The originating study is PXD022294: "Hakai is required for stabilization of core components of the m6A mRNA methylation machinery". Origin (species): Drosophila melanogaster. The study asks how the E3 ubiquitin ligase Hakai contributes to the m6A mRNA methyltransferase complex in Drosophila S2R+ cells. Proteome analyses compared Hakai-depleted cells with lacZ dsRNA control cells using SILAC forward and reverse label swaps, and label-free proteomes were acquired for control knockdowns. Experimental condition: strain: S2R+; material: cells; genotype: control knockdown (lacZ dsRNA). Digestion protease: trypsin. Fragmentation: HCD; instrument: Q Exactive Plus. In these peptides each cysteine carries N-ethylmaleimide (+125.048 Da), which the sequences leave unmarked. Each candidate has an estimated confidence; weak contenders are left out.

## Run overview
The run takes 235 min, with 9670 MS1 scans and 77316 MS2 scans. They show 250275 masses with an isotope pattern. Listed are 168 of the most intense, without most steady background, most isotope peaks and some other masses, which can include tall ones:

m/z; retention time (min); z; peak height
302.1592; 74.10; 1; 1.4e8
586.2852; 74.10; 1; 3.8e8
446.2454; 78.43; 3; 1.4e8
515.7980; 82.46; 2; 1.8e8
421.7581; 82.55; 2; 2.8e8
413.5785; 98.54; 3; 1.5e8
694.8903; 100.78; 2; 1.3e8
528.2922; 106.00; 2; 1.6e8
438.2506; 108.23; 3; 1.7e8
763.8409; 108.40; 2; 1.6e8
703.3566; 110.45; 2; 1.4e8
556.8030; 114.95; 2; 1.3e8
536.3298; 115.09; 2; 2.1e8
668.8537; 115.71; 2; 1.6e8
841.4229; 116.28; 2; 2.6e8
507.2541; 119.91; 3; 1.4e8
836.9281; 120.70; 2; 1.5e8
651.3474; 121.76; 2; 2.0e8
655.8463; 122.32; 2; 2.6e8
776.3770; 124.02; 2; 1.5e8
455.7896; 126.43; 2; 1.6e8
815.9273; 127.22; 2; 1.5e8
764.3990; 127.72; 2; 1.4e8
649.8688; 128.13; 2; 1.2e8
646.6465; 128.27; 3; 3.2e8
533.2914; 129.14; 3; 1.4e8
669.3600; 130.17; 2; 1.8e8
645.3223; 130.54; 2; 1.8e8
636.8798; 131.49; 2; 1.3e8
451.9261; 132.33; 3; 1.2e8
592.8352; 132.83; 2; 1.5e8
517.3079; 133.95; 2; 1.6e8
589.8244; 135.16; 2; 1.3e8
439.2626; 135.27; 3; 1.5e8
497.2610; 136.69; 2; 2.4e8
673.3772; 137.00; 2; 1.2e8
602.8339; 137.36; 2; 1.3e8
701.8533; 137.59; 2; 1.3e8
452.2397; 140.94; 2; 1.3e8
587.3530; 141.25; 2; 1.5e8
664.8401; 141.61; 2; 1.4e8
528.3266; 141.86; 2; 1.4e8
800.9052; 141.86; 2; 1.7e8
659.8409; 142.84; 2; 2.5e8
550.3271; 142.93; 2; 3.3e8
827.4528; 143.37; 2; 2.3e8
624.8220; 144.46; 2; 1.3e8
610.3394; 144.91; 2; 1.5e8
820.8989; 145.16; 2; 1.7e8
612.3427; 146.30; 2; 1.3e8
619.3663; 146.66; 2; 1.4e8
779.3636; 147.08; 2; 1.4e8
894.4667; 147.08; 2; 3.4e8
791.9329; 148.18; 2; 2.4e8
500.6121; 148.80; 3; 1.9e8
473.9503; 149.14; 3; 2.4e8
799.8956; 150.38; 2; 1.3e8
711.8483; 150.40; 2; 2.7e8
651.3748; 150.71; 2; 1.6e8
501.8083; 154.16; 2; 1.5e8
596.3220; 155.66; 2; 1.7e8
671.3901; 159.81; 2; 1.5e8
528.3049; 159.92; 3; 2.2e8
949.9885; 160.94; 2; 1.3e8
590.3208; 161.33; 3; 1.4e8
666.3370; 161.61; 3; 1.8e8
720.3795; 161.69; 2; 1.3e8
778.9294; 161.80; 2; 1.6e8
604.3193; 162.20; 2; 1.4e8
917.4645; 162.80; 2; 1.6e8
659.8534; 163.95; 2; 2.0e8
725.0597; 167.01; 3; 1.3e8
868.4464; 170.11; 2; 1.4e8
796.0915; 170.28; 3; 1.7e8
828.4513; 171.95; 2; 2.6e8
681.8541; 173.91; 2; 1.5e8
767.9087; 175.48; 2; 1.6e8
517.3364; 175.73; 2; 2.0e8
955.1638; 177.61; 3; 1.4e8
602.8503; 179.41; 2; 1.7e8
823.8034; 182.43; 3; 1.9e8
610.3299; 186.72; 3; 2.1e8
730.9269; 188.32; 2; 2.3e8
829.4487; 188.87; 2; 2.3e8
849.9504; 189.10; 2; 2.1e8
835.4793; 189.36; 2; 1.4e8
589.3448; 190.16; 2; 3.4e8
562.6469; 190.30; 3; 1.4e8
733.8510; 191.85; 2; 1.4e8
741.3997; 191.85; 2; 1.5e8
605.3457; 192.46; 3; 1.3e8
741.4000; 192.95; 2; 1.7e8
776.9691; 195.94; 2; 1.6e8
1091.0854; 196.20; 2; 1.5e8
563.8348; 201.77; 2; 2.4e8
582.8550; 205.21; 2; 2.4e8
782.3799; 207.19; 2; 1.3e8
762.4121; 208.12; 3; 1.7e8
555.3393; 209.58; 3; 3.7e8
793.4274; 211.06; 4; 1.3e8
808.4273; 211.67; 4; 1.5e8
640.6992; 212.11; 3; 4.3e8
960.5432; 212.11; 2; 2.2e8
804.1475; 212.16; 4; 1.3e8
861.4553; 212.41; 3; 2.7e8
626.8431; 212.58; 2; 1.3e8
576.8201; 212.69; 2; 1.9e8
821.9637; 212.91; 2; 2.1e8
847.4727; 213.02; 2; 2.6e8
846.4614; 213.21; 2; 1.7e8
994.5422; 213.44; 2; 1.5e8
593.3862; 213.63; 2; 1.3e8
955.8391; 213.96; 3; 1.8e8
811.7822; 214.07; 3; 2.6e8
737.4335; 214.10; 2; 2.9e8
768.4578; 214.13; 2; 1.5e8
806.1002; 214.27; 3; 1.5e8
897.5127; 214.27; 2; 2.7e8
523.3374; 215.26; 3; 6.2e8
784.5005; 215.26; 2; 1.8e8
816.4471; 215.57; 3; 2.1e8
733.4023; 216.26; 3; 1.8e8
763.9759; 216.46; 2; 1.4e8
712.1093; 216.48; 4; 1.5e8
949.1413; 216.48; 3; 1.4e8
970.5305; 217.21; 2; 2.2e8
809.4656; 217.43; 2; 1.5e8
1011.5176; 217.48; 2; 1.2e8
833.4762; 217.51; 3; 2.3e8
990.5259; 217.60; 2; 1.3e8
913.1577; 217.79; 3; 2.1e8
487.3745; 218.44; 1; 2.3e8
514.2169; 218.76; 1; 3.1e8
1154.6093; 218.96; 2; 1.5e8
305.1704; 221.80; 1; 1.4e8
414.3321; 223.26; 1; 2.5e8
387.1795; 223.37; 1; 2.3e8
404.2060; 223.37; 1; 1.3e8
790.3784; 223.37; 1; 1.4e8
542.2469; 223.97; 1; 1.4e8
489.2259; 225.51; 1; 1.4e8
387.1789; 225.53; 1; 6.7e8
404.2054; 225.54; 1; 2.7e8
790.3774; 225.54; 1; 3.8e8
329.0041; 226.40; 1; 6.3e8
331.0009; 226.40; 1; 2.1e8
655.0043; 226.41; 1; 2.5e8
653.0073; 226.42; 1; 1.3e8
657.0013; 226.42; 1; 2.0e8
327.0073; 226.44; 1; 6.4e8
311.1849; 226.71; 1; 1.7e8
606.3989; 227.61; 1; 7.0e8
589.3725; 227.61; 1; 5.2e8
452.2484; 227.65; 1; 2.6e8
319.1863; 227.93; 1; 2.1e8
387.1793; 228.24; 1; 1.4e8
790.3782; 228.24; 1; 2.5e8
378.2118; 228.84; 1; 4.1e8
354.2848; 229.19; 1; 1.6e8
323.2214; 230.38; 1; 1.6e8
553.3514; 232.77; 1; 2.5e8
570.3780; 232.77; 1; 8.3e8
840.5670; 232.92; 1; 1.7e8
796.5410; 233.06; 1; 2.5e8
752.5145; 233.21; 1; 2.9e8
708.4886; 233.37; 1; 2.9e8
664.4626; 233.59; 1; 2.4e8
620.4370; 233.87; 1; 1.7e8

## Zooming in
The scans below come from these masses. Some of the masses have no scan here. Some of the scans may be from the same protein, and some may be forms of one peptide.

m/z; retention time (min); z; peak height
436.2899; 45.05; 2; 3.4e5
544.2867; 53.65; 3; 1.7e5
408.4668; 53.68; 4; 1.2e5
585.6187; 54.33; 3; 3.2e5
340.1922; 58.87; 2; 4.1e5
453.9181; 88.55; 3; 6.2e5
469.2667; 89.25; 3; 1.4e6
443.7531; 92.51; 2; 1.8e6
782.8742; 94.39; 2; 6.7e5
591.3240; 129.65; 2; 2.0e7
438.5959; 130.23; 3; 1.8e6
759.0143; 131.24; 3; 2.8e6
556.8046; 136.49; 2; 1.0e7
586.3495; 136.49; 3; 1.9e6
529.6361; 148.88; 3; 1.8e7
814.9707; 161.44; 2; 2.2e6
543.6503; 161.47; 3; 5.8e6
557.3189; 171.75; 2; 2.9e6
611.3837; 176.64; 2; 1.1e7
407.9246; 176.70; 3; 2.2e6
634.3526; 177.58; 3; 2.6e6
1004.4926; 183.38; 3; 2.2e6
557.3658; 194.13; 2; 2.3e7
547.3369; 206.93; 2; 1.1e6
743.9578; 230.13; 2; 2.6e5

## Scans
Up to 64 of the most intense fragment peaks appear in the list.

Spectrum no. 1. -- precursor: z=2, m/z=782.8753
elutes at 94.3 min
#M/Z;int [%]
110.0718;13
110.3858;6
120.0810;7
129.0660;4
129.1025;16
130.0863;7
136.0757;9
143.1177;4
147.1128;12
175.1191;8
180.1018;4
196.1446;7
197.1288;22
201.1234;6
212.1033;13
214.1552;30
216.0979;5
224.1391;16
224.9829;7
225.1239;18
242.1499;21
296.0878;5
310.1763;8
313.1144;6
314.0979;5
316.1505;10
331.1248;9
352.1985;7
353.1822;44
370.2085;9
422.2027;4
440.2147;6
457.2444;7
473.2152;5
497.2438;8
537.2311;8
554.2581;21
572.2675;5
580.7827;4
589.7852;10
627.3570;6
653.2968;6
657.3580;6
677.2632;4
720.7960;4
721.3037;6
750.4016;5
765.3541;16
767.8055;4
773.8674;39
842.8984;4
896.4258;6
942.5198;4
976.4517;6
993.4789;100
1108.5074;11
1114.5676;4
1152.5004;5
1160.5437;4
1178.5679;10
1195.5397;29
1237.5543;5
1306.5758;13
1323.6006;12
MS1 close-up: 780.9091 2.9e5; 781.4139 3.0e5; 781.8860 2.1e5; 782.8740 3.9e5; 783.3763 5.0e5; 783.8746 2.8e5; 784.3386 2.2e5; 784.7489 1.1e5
First choice: QLQSDPNPNNFYK 0.99
Protein: Eukaryotic translation initiation factor 4 gamma 2 (dNAT1, Q5KTT4)
Peak assignments:
147.1128 → y1
310.1763 → y2
896.4258 → y7
993.4789 → y8
497.2438 → y8^2+
1195.5397 → y10
1323.6006 → y11
242.1499 → b2
370.2085 → b3
457.2444 → b4
572.2675 → b5
1108.5074 → b10
129.1025 → y1-H2O
130.0863 → y1-NH3
1306.5758 → y11-NH3
653.2968 → y11-H2O^2+
224.1391 → b2-H2O
225.1239 → b2-NH3
352.1985 → b3-H2O
353.1822 → b3-NH3
440.2147 → b4-NH3
554.2581 → b5-H2O
765.3541 → b7-H2O
976.4517 → b9-H2O
1237.5543 → b11-H2O
214.1552 → a2
773.8674 → p-H2O^2+
212.1033 → internal PN
216.0979 → internal QS
313.1144 → internal QSD-H2O
331.1248 → internal QSD
473.2152 → internal PNNF
120.0810 → immonium F
136.0757 → immonium Y

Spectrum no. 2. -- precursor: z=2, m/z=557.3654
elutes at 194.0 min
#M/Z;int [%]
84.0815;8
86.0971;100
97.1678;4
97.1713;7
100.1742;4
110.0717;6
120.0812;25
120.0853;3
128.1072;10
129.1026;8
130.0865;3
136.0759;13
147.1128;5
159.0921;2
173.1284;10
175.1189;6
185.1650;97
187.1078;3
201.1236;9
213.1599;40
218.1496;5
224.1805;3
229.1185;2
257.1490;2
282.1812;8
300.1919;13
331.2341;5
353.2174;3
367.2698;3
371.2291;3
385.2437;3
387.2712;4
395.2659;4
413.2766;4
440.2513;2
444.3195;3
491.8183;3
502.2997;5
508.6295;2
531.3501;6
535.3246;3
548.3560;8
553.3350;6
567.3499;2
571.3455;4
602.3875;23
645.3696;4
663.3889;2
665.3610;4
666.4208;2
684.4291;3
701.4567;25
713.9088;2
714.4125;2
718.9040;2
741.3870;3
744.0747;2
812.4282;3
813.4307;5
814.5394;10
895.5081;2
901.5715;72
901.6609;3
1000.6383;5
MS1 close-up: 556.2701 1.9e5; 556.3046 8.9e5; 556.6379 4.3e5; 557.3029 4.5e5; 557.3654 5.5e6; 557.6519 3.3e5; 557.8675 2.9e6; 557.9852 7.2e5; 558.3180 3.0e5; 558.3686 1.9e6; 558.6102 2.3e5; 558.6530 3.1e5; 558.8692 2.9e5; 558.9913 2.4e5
First choice: IVSLVASLLAK 0.99
Protein: Eukaryotic translation initiation factor 4 gamma 2 (dNAT1, Q5KTT4)
Peak assignments:
147.1128 → y1
218.1496 → y2
331.2341 → y3
444.3195 → y4
531.3501 → y5
602.3875 → y6
701.4567 → y7
814.5394 → y8
901.5715 → y9
1000.6383 → y10
213.1599 → b2
300.1919 → b3
413.2766 → b4
129.1026 → y1-H2O
130.0865 → y1-NH3
201.1236 → y2-NH3
684.4291 → y7-NH3
491.8183 → y10-H2O^2+
282.1812 → b3-H2O
395.2659 → b4-H2O
185.1650 → a2
548.3560 → p-H2O^2+
187.1078 → internal VS
371.2291 → internal SLVA
385.2437 → internal ASLL
84.0815 → immonium K-NH3
86.0971 → immonium L/I
Likely also present: AKVNVNDIFYDLVR (3+, m/z 555.97): y1 175.1189, y3 387.2712, y4 502.2997, y5 665.3610, b7 741.3870, y6 812.4282

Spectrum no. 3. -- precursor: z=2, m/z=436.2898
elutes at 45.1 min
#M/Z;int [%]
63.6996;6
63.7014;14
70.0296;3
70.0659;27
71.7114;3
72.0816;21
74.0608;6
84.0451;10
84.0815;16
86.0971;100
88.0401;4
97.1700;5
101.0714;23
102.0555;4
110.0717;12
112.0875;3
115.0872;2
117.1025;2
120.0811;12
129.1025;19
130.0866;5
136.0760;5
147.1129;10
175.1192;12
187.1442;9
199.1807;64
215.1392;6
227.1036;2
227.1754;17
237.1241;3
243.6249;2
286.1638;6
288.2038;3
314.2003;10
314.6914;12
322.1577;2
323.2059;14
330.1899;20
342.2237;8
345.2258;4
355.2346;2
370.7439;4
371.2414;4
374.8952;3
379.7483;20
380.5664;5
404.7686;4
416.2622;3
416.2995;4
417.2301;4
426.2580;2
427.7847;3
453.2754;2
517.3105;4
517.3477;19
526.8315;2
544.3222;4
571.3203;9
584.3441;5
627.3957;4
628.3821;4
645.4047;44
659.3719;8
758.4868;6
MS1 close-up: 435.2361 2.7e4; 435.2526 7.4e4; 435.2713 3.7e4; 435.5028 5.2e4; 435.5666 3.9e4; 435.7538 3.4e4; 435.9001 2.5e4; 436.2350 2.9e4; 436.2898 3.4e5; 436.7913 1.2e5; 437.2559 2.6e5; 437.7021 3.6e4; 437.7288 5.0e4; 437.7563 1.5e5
First choice: LLQTLRK 0.80
Protein: Eukaryotic translation initiation factor 4 gamma 2 (dNAT1, Q5KTT4), if the peptide is right
Peak assignments:
147.1129 → y1
416.2995 → y3
517.3477 → y4
645.4047 → y5
323.2059 → y5^2+
758.4868 → y6
379.7483 → y6^2+
227.1754 → b2
355.2346 → b3
129.1025 → y1-H2O
130.0866 → y1-NH3
627.3957 → y5-H2O
628.3821 → y5-NH3
314.2003 → y5-H2O^2+
314.6914 → y5-NH3^2+
370.7439 → y6-H2O^2+
199.1807 → a2
187.1442 → internal TL-CO
215.1392 → internal TL
371.2414 → internal TLR
74.0608 → immonium T
84.0451 → immonium Q-NH3
84.0815 → immonium K-NH3
86.0971 → immonium L/I
101.0714 → immonium Q
112.0875 → immonium R-NH3

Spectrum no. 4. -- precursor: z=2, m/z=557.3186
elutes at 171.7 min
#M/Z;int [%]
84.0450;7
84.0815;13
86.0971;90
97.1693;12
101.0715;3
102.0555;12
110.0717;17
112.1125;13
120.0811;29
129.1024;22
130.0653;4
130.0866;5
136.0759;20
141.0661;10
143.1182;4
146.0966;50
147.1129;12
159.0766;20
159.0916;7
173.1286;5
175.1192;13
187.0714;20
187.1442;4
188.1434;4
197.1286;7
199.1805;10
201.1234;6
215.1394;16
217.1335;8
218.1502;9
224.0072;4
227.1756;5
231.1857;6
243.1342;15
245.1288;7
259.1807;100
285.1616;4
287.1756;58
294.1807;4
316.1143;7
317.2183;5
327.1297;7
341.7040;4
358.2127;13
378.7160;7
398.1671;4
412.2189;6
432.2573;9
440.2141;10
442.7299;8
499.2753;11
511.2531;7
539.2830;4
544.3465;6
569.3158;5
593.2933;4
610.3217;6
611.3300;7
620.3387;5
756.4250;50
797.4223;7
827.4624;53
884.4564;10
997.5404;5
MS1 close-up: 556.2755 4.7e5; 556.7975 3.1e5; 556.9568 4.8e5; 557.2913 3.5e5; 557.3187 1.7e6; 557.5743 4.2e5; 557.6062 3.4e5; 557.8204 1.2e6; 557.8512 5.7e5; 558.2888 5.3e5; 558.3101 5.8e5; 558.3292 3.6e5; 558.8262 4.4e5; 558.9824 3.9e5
First choice: (+26)-IFAPDNIVAK 0.85
Protein: Large ribosomal subunit protein eL20 (RpL18A, P41093)
Peak assignments:
147.1129 → y1
218.1502 → y2
317.2183 → y3
544.3465 → y5
756.4250 → y7
378.7160 → y7^2+
827.4624 → y8
287.1756 → b2
358.2127 → b3
797.4223 → b7
129.1024 → y1-H2O
130.0866 → y1-NH3
201.1234 → y2-NH3
112.1125 → a1
259.1807 → a2
327.1297 → internal PDN
398.1671 → internal APDN
440.2141 → internal PDNI
539.2830 → internal PDNIV
610.3217 → internal PDNIVA
84.0815 → immonium K-NH3
86.0971 → immonium L/I
120.0811 → immonium F

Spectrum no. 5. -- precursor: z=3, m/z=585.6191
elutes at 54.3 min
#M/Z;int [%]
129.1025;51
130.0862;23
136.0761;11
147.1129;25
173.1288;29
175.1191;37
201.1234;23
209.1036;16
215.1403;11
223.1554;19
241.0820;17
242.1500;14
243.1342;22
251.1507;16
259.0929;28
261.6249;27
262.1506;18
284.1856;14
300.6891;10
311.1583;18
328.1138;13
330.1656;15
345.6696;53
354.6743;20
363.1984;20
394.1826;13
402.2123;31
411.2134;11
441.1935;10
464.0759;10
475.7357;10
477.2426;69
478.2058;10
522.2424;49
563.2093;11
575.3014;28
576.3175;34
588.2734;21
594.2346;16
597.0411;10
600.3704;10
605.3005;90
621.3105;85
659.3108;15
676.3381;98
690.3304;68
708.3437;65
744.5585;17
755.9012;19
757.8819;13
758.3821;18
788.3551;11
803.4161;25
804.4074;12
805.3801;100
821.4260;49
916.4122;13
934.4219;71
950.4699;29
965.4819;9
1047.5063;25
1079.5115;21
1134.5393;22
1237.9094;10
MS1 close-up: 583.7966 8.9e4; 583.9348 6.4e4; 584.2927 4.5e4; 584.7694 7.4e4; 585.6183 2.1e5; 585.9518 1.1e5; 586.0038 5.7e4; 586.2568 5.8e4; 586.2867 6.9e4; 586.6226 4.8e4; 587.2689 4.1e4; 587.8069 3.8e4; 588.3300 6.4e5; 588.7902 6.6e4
First choice: HQQQVSLEEAQNTSR 0.99
Protein: Ras-like protein 2 (Ras64B, P04388)
Peak assignments:
175.1191 → y1
262.1506 → y2
363.1984 → y3
477.2426 → y4
605.3005 → y5
676.3381 → y6
805.3801 → y7
934.4219 → y8
1047.5063 → y9
1134.5393 → y10
394.1826 → b3
522.2424 → b4
261.6249 → b4^2+
621.3105 → b5
311.1583 → b5^2+
708.3437 → b6
354.6743 → b6^2+
821.4260 → b7
411.2134 → b7^2+
950.4699 → b8
475.7357 → b8^2+
1079.5115 → b9
588.2734 → y5-NH3
659.3108 → y6-NH3
788.3551 → y7-NH3
916.4122 → y8-H2O
690.3304 → b6-H2O
345.6696 → b6-H2O^2+
803.4161 → b7-H2O
804.4074 → b7-NH3
402.2123 → b7-H2O^2+
173.1288 → internal SL-CO
201.1234 → internal SL
215.1403 → internal LE-CO
241.0820 → internal EE-H2O
243.1342 → internal LE
259.0929 → internal EE
330.1656 → internal SLE

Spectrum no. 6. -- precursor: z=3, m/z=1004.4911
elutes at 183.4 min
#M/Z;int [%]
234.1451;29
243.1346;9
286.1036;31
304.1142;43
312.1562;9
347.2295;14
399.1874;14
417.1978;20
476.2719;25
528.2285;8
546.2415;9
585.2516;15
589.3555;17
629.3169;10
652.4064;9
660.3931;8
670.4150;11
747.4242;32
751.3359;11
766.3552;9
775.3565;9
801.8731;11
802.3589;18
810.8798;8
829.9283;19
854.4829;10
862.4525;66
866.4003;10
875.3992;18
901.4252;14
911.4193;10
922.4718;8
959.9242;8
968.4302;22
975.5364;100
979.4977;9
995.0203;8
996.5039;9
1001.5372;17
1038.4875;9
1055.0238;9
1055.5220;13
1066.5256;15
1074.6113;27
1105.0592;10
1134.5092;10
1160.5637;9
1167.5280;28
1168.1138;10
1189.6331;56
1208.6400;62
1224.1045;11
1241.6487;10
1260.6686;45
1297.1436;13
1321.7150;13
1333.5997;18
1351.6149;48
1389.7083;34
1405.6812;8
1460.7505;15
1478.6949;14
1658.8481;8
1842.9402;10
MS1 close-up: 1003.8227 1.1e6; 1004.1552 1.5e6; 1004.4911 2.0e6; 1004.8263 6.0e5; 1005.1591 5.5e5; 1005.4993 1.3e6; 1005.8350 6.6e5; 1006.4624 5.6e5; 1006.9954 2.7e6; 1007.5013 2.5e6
First choice: SSEIEQQVHEPSPTAEADVLDSALEISK at M+2 0.99
Protein: Embryonic polarity protein dorsal (dl, P15330)
Peak assignments:
234.1451 → y2
347.2295 → y3
476.2719 → y4
589.3555 → y5
660.3931 → y6
747.4242 → y7
862.4525 → y8
975.5364 → y9
1074.6113 → y10
1189.6331 → y11
1260.6686 → y12
1389.7083 → y13
1460.7505 → y14
1658.8481 → y16
829.9283 → y16^2+
1842.9402 → y18
1055.0238 → y20^2+
1297.1436 → y24^2+
304.1142 → b3
417.1978 → b4
546.2415 → b5
802.3589 → b7
901.4252 → b8
1038.4875 → b9
1167.5280 → b10
1351.6149 → b12
775.3565 → b14^2+
810.8798 → b15^2+
875.3992 → b16^2+
968.4302 → b18^2+
1224.1045 → y23-NH3^2+
286.1036 → b3-H2O
399.1874 → b4-H2O
528.2285 → b5-H2O
1333.5997 → b12-H2O
766.3552 → b14-H2O^2+
801.8731 → b15-H2O^2+
866.4003 → b16-H2O^2+
959.9242 → b18-NH3^2+
243.1346 → internal EI
585.2516 → internal PTAEAD
1055.5220 → y20^2+ M+1

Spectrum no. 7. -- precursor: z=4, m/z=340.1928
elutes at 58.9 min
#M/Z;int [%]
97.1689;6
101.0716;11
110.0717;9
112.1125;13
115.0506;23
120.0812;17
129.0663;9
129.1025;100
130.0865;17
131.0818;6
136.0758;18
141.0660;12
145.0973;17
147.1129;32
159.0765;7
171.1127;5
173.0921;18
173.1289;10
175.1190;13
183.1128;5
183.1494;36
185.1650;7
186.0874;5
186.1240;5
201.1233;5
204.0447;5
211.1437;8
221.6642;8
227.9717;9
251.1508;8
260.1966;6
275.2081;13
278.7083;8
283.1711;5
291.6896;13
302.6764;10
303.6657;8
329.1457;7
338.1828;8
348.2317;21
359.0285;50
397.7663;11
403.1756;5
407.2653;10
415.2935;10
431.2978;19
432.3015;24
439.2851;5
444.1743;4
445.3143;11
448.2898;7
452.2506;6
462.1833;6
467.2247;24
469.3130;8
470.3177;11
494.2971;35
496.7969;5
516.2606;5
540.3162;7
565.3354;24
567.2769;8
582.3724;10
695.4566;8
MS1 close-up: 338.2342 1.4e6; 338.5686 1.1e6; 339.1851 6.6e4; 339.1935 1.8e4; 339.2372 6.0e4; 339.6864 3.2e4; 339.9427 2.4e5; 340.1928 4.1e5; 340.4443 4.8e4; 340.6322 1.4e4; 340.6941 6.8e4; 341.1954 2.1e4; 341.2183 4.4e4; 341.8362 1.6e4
First choice: no confident match

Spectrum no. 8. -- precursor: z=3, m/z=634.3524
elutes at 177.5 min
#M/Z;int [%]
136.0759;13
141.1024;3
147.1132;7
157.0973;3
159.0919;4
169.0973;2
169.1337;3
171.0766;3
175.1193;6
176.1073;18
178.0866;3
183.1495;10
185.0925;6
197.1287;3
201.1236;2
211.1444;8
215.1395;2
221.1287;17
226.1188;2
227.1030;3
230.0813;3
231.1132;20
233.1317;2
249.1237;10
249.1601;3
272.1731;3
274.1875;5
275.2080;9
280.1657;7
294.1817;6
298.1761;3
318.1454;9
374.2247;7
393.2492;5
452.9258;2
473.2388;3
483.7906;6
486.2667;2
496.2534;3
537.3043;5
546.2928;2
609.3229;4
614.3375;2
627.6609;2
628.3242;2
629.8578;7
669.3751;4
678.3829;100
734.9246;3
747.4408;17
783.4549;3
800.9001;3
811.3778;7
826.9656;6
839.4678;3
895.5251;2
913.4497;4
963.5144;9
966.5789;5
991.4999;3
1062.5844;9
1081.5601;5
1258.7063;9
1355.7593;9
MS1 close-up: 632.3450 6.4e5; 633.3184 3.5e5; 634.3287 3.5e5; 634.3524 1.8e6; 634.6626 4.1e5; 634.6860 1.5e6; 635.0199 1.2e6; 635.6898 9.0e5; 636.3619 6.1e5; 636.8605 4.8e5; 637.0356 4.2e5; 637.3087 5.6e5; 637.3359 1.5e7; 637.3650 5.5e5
First choice: FTSPLPPVVSEPIFDKK 0.99
Protein: Embryonic polarity protein dorsal (dl, P15330)
Peak assignments:
147.1132 → y1
275.2080 → y2
537.3043 → y4
747.4408 → y6
374.2247 → y6^2+
963.5144 → y8
1062.5844 → y9
1258.7063 → y11
629.8578 → y11^2+
1355.7593 → y12
678.3829 → y12^2+
734.9246 → y13^2+
783.4549 → y14^2+
826.9656 → y15^2+
249.1237 → b2
546.2928 → b5
839.4678 → b8
669.3751 → y12-H2O^2+
231.1132 → b2-H2O
318.1454 → b3-H2O
221.1287 → a2
157.0973 → internal SP-CO
169.1337 → internal PV-CO
183.1495 → internal PL-CO
185.0925 → internal SP
197.1287 → internal PV
211.1444 → internal PL
227.1030 → internal EP
280.1657 → internal SPL-H2O
294.1817 → internal PPV
298.1761 → internal SPL
393.2492 → internal PPVV
473.2388 → internal PIFD
609.3229 → internal PPVVSE

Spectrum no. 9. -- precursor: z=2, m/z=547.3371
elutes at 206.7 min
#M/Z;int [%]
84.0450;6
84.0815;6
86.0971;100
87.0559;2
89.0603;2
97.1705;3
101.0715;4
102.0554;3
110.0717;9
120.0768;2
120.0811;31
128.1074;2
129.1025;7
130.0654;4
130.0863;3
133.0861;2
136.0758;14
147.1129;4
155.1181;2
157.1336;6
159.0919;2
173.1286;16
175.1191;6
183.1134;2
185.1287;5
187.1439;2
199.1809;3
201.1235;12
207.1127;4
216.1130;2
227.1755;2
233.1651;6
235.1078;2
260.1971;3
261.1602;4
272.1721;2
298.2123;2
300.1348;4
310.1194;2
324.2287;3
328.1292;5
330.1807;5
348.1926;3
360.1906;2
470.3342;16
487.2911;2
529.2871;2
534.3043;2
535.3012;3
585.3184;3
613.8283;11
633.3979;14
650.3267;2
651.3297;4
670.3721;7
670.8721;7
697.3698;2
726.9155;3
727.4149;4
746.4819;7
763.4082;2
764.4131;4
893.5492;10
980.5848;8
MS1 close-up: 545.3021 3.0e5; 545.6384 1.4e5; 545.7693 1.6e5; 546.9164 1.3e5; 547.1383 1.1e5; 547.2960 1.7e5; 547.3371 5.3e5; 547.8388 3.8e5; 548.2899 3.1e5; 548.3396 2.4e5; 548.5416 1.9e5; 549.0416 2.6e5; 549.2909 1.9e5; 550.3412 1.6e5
First choice: LSFLYPLLK 0.99
Protein: Eukaryotic translation initiation factor 4 gamma 2 (dNAT1, Q5KTT4)
Peak assignments:
147.1129 → y1
260.1971 → y2
470.3342 → y4
633.3979 → y5
746.4819 → y6
893.5492 → y7
980.5848 → y8
201.1235 → b2
348.1926 → b3
129.1025 → y1-H2O
130.0863 → y1-NH3
183.1134 → b2-H2O
330.1807 → b3-H2O
173.1286 → a2
199.1809 → internal LL-CO
207.1127 → internal SF-CO
227.1755 → internal LL
233.1651 → internal FL-CO
235.1078 → internal SF
261.1602 → internal FL
324.2287 → internal PLL
487.2911 → internal LYPL
84.0815 → immonium K-NH3
86.0971 → immonium L/I
120.0811 → immonium F
136.0758 → immonium Y

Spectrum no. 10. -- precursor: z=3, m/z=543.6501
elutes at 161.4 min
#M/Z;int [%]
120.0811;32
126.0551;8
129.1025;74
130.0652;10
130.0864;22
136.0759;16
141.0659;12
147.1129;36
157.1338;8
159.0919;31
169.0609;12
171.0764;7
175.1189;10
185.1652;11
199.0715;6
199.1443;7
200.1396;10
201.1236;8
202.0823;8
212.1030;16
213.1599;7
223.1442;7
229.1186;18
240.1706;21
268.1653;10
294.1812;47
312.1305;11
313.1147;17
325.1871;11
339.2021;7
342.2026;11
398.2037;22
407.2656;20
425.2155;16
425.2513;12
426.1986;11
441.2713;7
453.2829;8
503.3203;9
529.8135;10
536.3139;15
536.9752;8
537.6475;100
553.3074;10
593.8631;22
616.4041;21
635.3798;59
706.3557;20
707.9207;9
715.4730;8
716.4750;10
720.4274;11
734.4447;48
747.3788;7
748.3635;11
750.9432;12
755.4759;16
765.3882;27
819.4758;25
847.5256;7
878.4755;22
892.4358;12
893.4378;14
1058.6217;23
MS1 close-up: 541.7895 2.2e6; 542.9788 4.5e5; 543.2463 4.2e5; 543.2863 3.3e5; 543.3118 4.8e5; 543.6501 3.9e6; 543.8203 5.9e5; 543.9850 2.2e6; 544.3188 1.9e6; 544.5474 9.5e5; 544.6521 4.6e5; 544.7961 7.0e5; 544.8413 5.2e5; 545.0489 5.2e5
First choice: QSNIKPNIVVEIFK 0.99
Protein: Eukaryotic translation initiation factor 4 gamma 2 (dNAT1, Q5KTT4)
Peak assignments:
147.1129 → y1
294.1812 → y2
407.2656 → y3
635.3798 → y5
734.4447 → y6
847.5256 → y7
1058.6217 → y9
529.8135 → y9^2+
593.8631 → y10^2+
750.9432 → y13^2+
129.1025 → y1-H2O
130.0864 → y1-NH3
199.0715 → b2-NH3
312.1305 → b3-H2O
313.1147 → b3-NH3
425.2155 → b4-H2O
426.1986 → b4-NH3
553.3074 → b5-H2O
765.3882 → b7-NH3
878.4755 → b8-NH3
537.6475 → p-H2O^3+
185.1652 → internal IV-CO
199.1443 → internal VV
201.1236 → internal VE-CO
202.0823 → internal SN
212.1030 → internal PN
213.1599 → internal IV
229.1186 → internal VE
325.1871 → internal PNI
342.2026 → internal VEI
441.2713 → internal IVVE
453.2829 → internal NIKP
120.0811 → immonium F

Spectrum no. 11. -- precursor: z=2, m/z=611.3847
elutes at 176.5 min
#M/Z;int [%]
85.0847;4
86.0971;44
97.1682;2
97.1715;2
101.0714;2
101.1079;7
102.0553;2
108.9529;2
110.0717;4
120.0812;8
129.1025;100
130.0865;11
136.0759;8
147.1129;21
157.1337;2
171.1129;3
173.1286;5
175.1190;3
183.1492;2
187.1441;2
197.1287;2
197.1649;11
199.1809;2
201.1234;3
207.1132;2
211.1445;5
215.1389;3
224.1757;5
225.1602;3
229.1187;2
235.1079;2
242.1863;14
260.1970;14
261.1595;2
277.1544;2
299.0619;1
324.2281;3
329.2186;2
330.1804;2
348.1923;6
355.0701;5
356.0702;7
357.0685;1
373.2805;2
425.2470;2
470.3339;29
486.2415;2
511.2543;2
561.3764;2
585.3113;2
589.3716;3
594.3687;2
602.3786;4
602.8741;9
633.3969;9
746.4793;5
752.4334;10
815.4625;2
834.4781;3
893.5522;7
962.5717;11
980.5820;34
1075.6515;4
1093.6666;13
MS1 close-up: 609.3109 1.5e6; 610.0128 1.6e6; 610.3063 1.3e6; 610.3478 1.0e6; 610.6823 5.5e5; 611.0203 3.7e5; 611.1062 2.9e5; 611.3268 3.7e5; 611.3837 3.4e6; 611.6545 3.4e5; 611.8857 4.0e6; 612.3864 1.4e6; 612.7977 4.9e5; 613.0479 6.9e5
Compared with scan 9, the neutral mass is about 128.10 Da heavier. Shared peaks include that scan's y1, y2, y4, y5, y6, y7 and y8. Shifted by that mass: that scan's b2 to 329.2186 (b3 here).
First choice: KLSFLYPLLK 0.99
Protein: Eukaryotic translation initiation factor 4 gamma 2 (dNAT1, Q5KTT4)
Peak assignments:
147.1129 → y1
260.1970 → y2
373.2805 → y3
470.3339 → y4
633.3969 → y5
746.4793 → y6
893.5522 → y7
980.5820 → y8
1093.6666 → y9
242.1863 → b2
329.2186 → b3
589.3716 → b5
752.4334 → b6
425.2470 → b7^2+
962.5717 → b8
1075.6515 → b9
129.1025 → y1-H2O
130.0865 → y1-NH3
224.1757 → b2-H2O
225.1602 → b2-NH3
101.1079 → a1
561.3764 → a5
602.3786 → p-H2O^2+
602.8741 → p-NH3^2+
173.1286 → internal LS-CO
183.1492 → internal PL-CO
201.1234 → internal LS
207.1132 → internal SF-CO
211.1445 → internal PL
235.1079 → internal SF
261.1595 → internal FL
277.1544 → internal LY
324.2281 → internal PLL
330.1804 → internal LSF-H2O
348.1923 → internal LSF
511.2543 → internal SFLY
86.0971 → immonium L/I
120.0812 → immonium F
136.0759 → immonium Y

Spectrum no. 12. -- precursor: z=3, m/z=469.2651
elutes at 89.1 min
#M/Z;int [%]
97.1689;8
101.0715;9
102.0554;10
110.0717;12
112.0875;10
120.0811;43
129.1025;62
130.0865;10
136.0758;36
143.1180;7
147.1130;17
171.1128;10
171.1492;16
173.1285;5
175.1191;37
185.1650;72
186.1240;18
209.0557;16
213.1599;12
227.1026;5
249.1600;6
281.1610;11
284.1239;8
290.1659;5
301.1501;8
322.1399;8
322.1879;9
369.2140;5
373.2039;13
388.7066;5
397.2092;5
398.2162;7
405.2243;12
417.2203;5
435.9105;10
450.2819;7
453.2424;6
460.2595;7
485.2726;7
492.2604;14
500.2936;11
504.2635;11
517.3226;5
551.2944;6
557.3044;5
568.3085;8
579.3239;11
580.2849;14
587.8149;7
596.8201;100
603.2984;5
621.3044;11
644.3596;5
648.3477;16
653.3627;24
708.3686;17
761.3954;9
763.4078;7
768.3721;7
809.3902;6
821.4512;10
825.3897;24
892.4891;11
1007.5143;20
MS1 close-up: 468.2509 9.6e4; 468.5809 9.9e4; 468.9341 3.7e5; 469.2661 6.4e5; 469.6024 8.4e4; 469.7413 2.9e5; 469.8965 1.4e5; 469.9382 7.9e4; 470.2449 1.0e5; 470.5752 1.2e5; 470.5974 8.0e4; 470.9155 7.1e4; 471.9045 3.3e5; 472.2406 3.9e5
First choice: VIGKDALEEKFR at M+1 0.99
Protein: Eukaryotic translation initiation factor 4 gamma 2 (dNAT1, Q5KTT4)
Peak assignments:
175.1191 → y1
322.1879 → y2
450.2819 → y3
579.3239 → y4
290.1659 → y4^2+
708.3686 → y5
821.4512 → y6
892.4891 → y7
1007.5143 → y8
504.2635 → y8^2+
568.3085 → y9^2+
596.8201 → y10^2+
398.2162 → y10^3+
653.3627 → y11^2+
435.9105 → y11^3+
213.1599 → b2
281.1610 → y4-H2O^2+
587.8149 → y10-H2O^2+
644.3596 → y11-H2O^2+
405.2243 → b8-NH3^2+
185.1650 → a2
143.1180 → internal IG-CO
171.1128 → internal IG
186.1240 → internal GK
301.1501 → internal GKD
102.0554 → immonium E
112.0875 → immonium R-NH3
120.0811 → immonium F

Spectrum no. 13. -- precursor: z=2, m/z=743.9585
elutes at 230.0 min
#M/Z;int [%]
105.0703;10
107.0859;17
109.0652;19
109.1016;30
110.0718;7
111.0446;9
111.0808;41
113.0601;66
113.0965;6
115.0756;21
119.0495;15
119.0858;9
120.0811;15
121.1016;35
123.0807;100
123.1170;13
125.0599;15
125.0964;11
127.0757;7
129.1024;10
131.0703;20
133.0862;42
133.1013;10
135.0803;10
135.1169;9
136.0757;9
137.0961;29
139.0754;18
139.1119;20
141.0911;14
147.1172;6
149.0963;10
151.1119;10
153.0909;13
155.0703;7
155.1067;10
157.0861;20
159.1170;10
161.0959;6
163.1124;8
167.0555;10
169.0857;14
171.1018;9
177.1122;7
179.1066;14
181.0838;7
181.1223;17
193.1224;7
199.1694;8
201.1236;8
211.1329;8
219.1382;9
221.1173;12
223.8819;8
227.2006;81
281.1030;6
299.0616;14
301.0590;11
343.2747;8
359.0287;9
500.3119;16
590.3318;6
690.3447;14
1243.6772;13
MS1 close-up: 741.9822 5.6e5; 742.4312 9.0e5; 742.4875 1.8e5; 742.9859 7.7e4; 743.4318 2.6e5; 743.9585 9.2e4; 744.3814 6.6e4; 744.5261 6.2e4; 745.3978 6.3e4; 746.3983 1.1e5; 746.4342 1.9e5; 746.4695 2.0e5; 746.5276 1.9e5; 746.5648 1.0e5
First choice: no confident match

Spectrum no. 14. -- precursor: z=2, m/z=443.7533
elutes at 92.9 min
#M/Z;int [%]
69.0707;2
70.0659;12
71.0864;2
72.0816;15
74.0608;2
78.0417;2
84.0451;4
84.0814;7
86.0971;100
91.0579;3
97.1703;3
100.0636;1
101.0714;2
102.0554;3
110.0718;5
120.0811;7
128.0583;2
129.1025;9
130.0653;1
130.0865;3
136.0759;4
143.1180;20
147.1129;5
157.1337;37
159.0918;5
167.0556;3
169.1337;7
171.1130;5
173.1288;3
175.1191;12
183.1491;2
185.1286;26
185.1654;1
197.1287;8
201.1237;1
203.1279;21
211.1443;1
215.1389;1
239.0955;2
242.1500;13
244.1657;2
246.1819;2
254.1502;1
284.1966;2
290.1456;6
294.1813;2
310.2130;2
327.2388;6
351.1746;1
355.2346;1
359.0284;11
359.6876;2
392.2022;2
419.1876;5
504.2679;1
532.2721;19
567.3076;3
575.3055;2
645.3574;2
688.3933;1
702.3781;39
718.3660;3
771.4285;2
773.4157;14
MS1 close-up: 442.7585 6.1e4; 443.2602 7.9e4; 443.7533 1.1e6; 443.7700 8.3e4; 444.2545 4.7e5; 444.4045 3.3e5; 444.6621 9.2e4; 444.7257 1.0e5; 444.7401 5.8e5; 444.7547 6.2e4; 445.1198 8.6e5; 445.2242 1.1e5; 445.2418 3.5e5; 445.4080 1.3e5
First choice: LAGILEDR 0.99
Protein: Eukaryotic translation initiation factor 4 gamma 2 (dNAT1, Q5KTT4)
Peak assignments:
175.1191 → y1
290.1456 → y2
419.1876 → y3
532.2721 → y4
645.3574 → y5
702.3781 → y6
773.4157 → y7
185.1286 → b2
242.1500 → b3
355.2346 → b4
157.1337 → a2
327.2388 → a4
143.1180 → internal GI-CO
171.1130 → internal GI
284.1966 → internal GIL
84.0451 → immonium E-H2O
86.0971 → immonium L/I
102.0554 → immonium E

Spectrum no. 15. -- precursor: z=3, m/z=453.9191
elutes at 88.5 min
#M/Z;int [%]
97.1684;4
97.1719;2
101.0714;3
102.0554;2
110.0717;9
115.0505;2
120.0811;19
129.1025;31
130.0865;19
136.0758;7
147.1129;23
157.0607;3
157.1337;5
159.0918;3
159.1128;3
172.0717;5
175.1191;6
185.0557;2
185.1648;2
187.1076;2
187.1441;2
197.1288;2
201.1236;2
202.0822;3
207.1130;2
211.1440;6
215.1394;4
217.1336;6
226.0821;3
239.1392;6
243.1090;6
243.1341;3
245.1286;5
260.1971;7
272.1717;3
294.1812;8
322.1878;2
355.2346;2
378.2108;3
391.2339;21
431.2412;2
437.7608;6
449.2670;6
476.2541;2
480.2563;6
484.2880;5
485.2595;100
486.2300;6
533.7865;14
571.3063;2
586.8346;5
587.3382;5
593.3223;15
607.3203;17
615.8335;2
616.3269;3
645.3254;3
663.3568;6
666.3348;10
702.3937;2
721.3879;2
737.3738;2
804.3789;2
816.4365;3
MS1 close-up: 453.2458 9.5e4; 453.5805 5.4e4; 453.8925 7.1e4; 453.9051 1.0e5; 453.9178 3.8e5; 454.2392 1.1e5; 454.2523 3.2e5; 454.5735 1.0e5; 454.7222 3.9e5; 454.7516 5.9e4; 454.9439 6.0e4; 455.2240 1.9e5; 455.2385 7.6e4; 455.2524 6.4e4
First choice: AREEIRVDPFK 0.75
Protein: Embryonic polarity protein dorsal (dl, P15330), if the peptide is right
Peak assignments:
147.1129 → y1
294.1812 → y2
391.2339 → y3
437.7608 → y7^2+
486.2300 → b4
378.2108 → b6^2+
485.2595 → b8^2+
533.7865 → b9^2+
607.3203 → b10^2+
129.1025 → y1-H2O
130.0865 → y1-NH3
476.2541 → b8-H2O^2+
215.1394 → internal EI-CO
217.1336 → internal PF-CO
243.1341 → internal EI
245.1286 → internal PF
484.2880 → internal IRVD
102.0554 → immonium E
120.0811 → immonium F
Likely also present: NGAWGTFR (2+, m/z 454.72): b2 172.0717, y1 175.1191, b3 243.1090, y2 322.1878, y4 480.2563, y5 666.3348, y6 737.3738

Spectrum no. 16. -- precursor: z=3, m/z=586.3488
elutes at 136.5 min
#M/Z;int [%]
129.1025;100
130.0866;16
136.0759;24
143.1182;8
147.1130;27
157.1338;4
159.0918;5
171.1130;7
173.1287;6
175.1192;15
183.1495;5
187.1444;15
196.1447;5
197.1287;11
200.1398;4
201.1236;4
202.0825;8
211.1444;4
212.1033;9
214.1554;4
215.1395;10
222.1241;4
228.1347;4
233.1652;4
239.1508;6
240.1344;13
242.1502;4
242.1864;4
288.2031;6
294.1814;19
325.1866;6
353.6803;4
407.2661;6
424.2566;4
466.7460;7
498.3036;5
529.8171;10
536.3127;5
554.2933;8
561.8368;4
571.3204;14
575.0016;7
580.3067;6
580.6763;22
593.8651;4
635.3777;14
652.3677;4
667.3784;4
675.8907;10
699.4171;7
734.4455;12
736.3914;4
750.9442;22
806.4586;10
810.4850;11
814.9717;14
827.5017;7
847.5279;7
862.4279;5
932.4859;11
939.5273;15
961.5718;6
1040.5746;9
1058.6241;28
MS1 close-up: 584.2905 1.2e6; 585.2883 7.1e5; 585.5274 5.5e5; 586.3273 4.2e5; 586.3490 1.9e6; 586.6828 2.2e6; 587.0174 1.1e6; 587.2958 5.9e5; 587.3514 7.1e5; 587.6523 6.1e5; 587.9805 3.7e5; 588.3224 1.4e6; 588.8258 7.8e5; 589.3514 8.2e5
Relative to scan 10, this peptide measures about 128.10 Da heavier. Shared peaks include that scan's y3, y5, y6, y7, y9, y9^2+, y10^2+ and y13^2+.
First choice: KQSNIKPNIVVEIFK 0.99
Protein: Eukaryotic translation initiation factor 4 gamma 2 (dNAT1, Q5KTT4)
Peak assignments:
147.1130 → y1
294.1814 → y2
407.2661 → y3
536.3127 → y4
635.3777 → y5
734.4455 → y6
847.5279 → y7
961.5718 → y8
1058.6241 → y9
529.8171 → y9^2+
593.8651 → y10^2+
750.9442 → y13^2+
814.9717 → y14^2+
571.3204 → b5
699.4171 → b6
561.8368 → b10^2+
675.8907 → b12^2+
129.1025 → y1-H2O
130.0866 → y1-NH3
806.4586 → y14-NH3^2+
239.1508 → b2-H2O
240.1344 → b2-NH3
554.2933 → b5-NH3
667.3784 → b12-NH3^2+
580.6763 → p-NH3^3+
200.1398 → internal NI-CO
202.0825 → internal SN
212.1033 → internal PN
228.1347 → internal NI
242.1864 → internal IK
325.1866 → internal PNI
424.2566 → internal PNIV
652.3677 → internal PNIVVE

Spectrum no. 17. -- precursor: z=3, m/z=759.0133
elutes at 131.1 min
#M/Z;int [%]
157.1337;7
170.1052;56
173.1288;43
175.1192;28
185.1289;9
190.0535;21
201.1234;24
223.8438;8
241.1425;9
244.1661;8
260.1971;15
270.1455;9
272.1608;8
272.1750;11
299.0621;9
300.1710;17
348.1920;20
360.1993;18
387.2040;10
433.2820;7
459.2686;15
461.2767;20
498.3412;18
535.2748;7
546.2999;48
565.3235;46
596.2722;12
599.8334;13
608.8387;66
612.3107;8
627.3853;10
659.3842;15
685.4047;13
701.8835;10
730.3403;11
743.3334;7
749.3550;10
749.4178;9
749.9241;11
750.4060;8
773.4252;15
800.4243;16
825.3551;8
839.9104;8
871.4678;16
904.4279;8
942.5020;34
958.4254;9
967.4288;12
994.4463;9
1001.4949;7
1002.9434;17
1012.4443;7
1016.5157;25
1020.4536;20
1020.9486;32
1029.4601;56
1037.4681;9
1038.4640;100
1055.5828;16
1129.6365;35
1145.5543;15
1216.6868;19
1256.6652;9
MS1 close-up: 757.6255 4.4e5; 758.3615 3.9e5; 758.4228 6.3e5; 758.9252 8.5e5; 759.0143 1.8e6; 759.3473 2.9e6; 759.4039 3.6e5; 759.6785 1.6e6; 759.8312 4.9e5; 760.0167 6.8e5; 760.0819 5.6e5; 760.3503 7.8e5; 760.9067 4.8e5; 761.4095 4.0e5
First choice: no reliable match

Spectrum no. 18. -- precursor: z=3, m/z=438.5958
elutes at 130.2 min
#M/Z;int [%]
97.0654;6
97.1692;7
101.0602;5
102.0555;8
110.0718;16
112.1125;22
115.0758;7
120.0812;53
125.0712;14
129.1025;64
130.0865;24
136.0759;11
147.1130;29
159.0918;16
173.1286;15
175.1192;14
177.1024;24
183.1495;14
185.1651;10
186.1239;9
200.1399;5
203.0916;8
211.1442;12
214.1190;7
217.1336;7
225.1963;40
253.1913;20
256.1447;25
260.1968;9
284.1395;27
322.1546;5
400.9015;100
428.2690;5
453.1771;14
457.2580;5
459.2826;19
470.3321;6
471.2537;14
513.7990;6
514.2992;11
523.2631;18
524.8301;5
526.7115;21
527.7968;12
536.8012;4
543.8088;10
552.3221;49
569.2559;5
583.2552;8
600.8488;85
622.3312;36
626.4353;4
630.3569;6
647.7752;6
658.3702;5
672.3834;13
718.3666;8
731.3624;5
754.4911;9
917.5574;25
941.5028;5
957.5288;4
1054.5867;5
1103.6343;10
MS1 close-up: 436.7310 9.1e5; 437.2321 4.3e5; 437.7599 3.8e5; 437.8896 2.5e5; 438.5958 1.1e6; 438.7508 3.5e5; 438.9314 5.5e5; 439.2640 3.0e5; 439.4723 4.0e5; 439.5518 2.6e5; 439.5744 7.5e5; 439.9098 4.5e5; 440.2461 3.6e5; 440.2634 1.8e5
First choice: IPWYQRPLLK 0.99
Protein: LD42595p (pasi2, Q9VHF5)
Peak assignments:
147.1130 → y1
260.1968 → y2
470.3321 → y4
626.4353 → y5
754.4911 → y6
917.5574 → y7
459.2826 → y7^2+
1103.6343 → y8
552.3221 → y8^2+
600.8488 → y9^2+
400.9015 → y9^3+
211.1442 → b2
941.5028 → b7
471.2537 → b7^2+
1054.5867 → b8
527.7968 → b8^2+
129.1025 → y1-H2O
130.0865 → y1-NH3
543.8088 → y8-NH3^2+
183.1495 → a2
731.3624 → internal PWYQR
136.0759 → immonium Y
159.0918 → immonium W

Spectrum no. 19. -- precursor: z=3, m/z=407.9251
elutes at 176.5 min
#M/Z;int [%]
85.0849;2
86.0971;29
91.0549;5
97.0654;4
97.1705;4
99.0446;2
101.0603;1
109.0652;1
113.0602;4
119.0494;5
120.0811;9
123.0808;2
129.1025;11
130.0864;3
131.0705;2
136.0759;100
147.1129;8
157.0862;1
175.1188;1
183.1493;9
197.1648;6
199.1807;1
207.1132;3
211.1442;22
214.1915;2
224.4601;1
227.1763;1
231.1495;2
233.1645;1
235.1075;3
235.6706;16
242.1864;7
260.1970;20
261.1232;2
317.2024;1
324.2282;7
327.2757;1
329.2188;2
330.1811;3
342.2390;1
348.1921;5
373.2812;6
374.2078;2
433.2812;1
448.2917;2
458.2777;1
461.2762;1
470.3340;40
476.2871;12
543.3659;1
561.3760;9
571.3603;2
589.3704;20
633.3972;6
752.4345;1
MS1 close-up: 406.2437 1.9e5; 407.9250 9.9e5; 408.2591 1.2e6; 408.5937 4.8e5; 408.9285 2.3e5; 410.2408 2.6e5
The same neutral mass as scan 11, at another charge and at about the same time. Shared peaks include that scan's b3, b5, b6, y1, y2, y3, y4 and y5.
First choice: KLSFLYPLLK 0.99
Protein: Eukaryotic translation initiation factor 4 gamma 2 (dNAT1, Q5KTT4)
Peak assignments:
147.1129 → y1
260.1970 → y2
373.2812 → y3
470.3340 → y4
235.6706 → y4^2+
633.3972 → y5
317.2024 → y5^2+
242.1864 → b2
329.2188 → b3
476.2871 → b4
589.3704 → b5
752.4345 → b6
129.1025 → y1-H2O
130.0864 → y1-NH3
458.2777 → b4-H2O
571.3603 → b5-H2O
214.1915 → a2
448.2917 → a4
561.3760 → a5
183.1493 → internal PL-CO
199.1807 → internal LL-CO
207.1132 → internal SF-CO
211.1442 → internal PL
227.1763 → internal LL
235.1075 → internal SF
261.1232 → internal YP
324.2282 → internal PLL
330.1811 → internal LSF-H2O
348.1921 → internal LSF
374.2078 → internal LYP
461.2762 → internal LSFL
86.0971 → immonium L/I
120.0811 → immonium F
136.0759 → immonium Y

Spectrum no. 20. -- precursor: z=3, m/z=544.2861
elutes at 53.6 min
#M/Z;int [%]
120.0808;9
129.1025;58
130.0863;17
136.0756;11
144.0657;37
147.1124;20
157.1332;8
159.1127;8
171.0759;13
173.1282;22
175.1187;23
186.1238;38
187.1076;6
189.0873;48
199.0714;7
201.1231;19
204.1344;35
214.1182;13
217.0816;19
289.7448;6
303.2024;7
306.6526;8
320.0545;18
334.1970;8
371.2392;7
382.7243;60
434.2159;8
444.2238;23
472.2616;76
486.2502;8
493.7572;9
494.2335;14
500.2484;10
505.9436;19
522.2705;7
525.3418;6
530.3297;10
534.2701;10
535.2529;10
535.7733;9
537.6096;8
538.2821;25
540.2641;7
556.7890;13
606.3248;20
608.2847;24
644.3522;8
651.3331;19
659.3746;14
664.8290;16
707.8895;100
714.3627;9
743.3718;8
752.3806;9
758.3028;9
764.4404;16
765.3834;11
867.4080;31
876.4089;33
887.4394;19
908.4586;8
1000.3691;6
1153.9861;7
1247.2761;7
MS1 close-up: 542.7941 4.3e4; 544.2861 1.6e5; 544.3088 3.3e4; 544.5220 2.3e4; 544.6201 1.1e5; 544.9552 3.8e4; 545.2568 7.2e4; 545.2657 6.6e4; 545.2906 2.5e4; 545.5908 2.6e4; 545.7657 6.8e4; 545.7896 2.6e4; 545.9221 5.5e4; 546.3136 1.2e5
First choice: DTPYRPHPHNLVGK 0.99
Protein: Embryonic polarity protein dorsal (dl, P15330)
Peak assignments:
147.1124 → y1
204.1344 → y2
303.2024 → y3
530.3297 → y5
334.1970 → y6^2+
764.4404 → y7
382.7243 → y7^2+
707.8895 → y12^2+
472.2616 → y12^3+
505.9436 → y13^3+
217.0816 → b2
867.4080 → b7
608.2847 → b10^2+
664.8290 → b11^2+
714.3627 → b12^2+
129.1025 → y1-H2O
130.0863 → y1-NH3
186.1238 → y2-H2O
187.1076 → y2-NH3
199.0714 → b2-H2O
189.0873 → a2
538.2821 → p-H2O^3+
651.3331 → internal PYRPH
136.0756 → immonium Y

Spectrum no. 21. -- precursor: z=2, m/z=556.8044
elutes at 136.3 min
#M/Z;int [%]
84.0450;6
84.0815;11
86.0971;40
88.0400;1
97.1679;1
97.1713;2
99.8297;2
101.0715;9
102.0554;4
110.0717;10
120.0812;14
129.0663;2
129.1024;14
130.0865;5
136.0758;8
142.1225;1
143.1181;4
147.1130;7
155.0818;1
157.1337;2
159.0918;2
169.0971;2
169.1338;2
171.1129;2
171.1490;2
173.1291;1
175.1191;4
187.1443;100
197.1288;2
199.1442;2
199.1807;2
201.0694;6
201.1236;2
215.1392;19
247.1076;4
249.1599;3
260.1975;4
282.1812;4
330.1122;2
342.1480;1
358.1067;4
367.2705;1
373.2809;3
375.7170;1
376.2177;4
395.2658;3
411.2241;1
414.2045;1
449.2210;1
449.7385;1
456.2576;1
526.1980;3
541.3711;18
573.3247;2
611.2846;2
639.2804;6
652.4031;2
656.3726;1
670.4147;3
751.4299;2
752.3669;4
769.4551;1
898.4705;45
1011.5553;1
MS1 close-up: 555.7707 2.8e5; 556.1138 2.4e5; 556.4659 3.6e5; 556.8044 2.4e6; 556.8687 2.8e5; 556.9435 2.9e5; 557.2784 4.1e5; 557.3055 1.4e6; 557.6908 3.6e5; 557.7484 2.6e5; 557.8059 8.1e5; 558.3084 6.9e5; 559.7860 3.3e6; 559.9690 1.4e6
First choice: TICEPALLK 0.99
Protein: Eukaryotic translation initiation factor 4 gamma 2 (dNAT1, Q5KTT4)
Peak assignments:
147.1130 → y1
260.1975 → y2
373.2809 → y3
541.3711 → y5
670.4147 → y6
898.4705 → y7
449.7385 → y7^2+
1011.5553 → y8
215.1392 → b2
129.1024 → y1-H2O
130.0865 → y1-NH3
652.4031 → y6-H2O
197.1288 → b2-H2O
187.1443 → a2
169.0971 → internal PA
282.1812 → internal PAL
330.1122 → internal CE-CO
342.1480 → internal IC
358.1067 → internal CE
395.2658 → internal PALL
411.2241 → internal EPAL
526.1980 → internal CEPA
84.0450 → immonium E-H2O
84.0815 → immonium K-NH3
86.0971 → immonium L/I
102.0554 → immonium E

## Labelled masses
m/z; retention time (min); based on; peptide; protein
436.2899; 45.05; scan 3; LLQTLRK (uncertain); dNAT1, if the peptide is right
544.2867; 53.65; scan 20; DTPYRPHPHNLVGK; dl
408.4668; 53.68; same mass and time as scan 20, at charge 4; DTPYRPHPHNLVGK; dl
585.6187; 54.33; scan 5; HQQQVSLEEAQNTSR; Ras64B
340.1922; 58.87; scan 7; unknown; -
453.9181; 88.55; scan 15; AREEIRVDPFK (uncertain); dl, if the peptide is right
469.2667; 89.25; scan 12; VIGKDALEEKFR at M+1; dNAT1
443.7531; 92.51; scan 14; LAGILEDR; dNAT1
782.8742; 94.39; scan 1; QLQSDPNPNNFYK; dNAT1
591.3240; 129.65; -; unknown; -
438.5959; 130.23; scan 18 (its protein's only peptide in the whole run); IPWYQRPLLK; pasi2 (rests on one peptide)
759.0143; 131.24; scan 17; unknown; -
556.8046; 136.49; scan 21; TICEPALLK; dNAT1
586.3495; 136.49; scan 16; KQSNIKPNIVVEIFK; dNAT1
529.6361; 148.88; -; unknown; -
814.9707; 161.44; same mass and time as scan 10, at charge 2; QSNIKPNIVVEIFK; dNAT1
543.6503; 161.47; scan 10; QSNIKPNIVVEIFK; dNAT1
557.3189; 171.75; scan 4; (+26)-IFAPDNIVAK; RpL18A
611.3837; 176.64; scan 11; KLSFLYPLLK; dNAT1
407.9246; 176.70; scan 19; KLSFLYPLLK; dNAT1
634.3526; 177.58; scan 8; FTSPLPPVVSEPIFDKK; dl
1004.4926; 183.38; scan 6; SSEIEQQVHEPSPTAEADVLDSALEISK at M+2; dl
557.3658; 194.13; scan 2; IVSLVASLLAK; dNAT1
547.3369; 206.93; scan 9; LSFLYPLLK; dNAT1
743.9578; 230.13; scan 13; unknown; -

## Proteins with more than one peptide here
- Scans 1, 2, 9, 10, 11, 12, 14, 16, 19 and 21: 9 peptides of Eukaryotic translation initiation factor 4 gamma 2 (dNAT1, Q5KTT4). These scans cover residues 1232-1246, 1262-1281, 1308-1319, 1339-1356 and 1364-1376 of its 1526 residues. Scan 3 may belong here too.
- Scans 6, 8 and 20: 3 peptides of Embryonic polarity protein dorsal (dl, P15330). These scans cover residues 108-121, 204-220 and 540-567 of its 999 residues. Scan 15 may belong here too.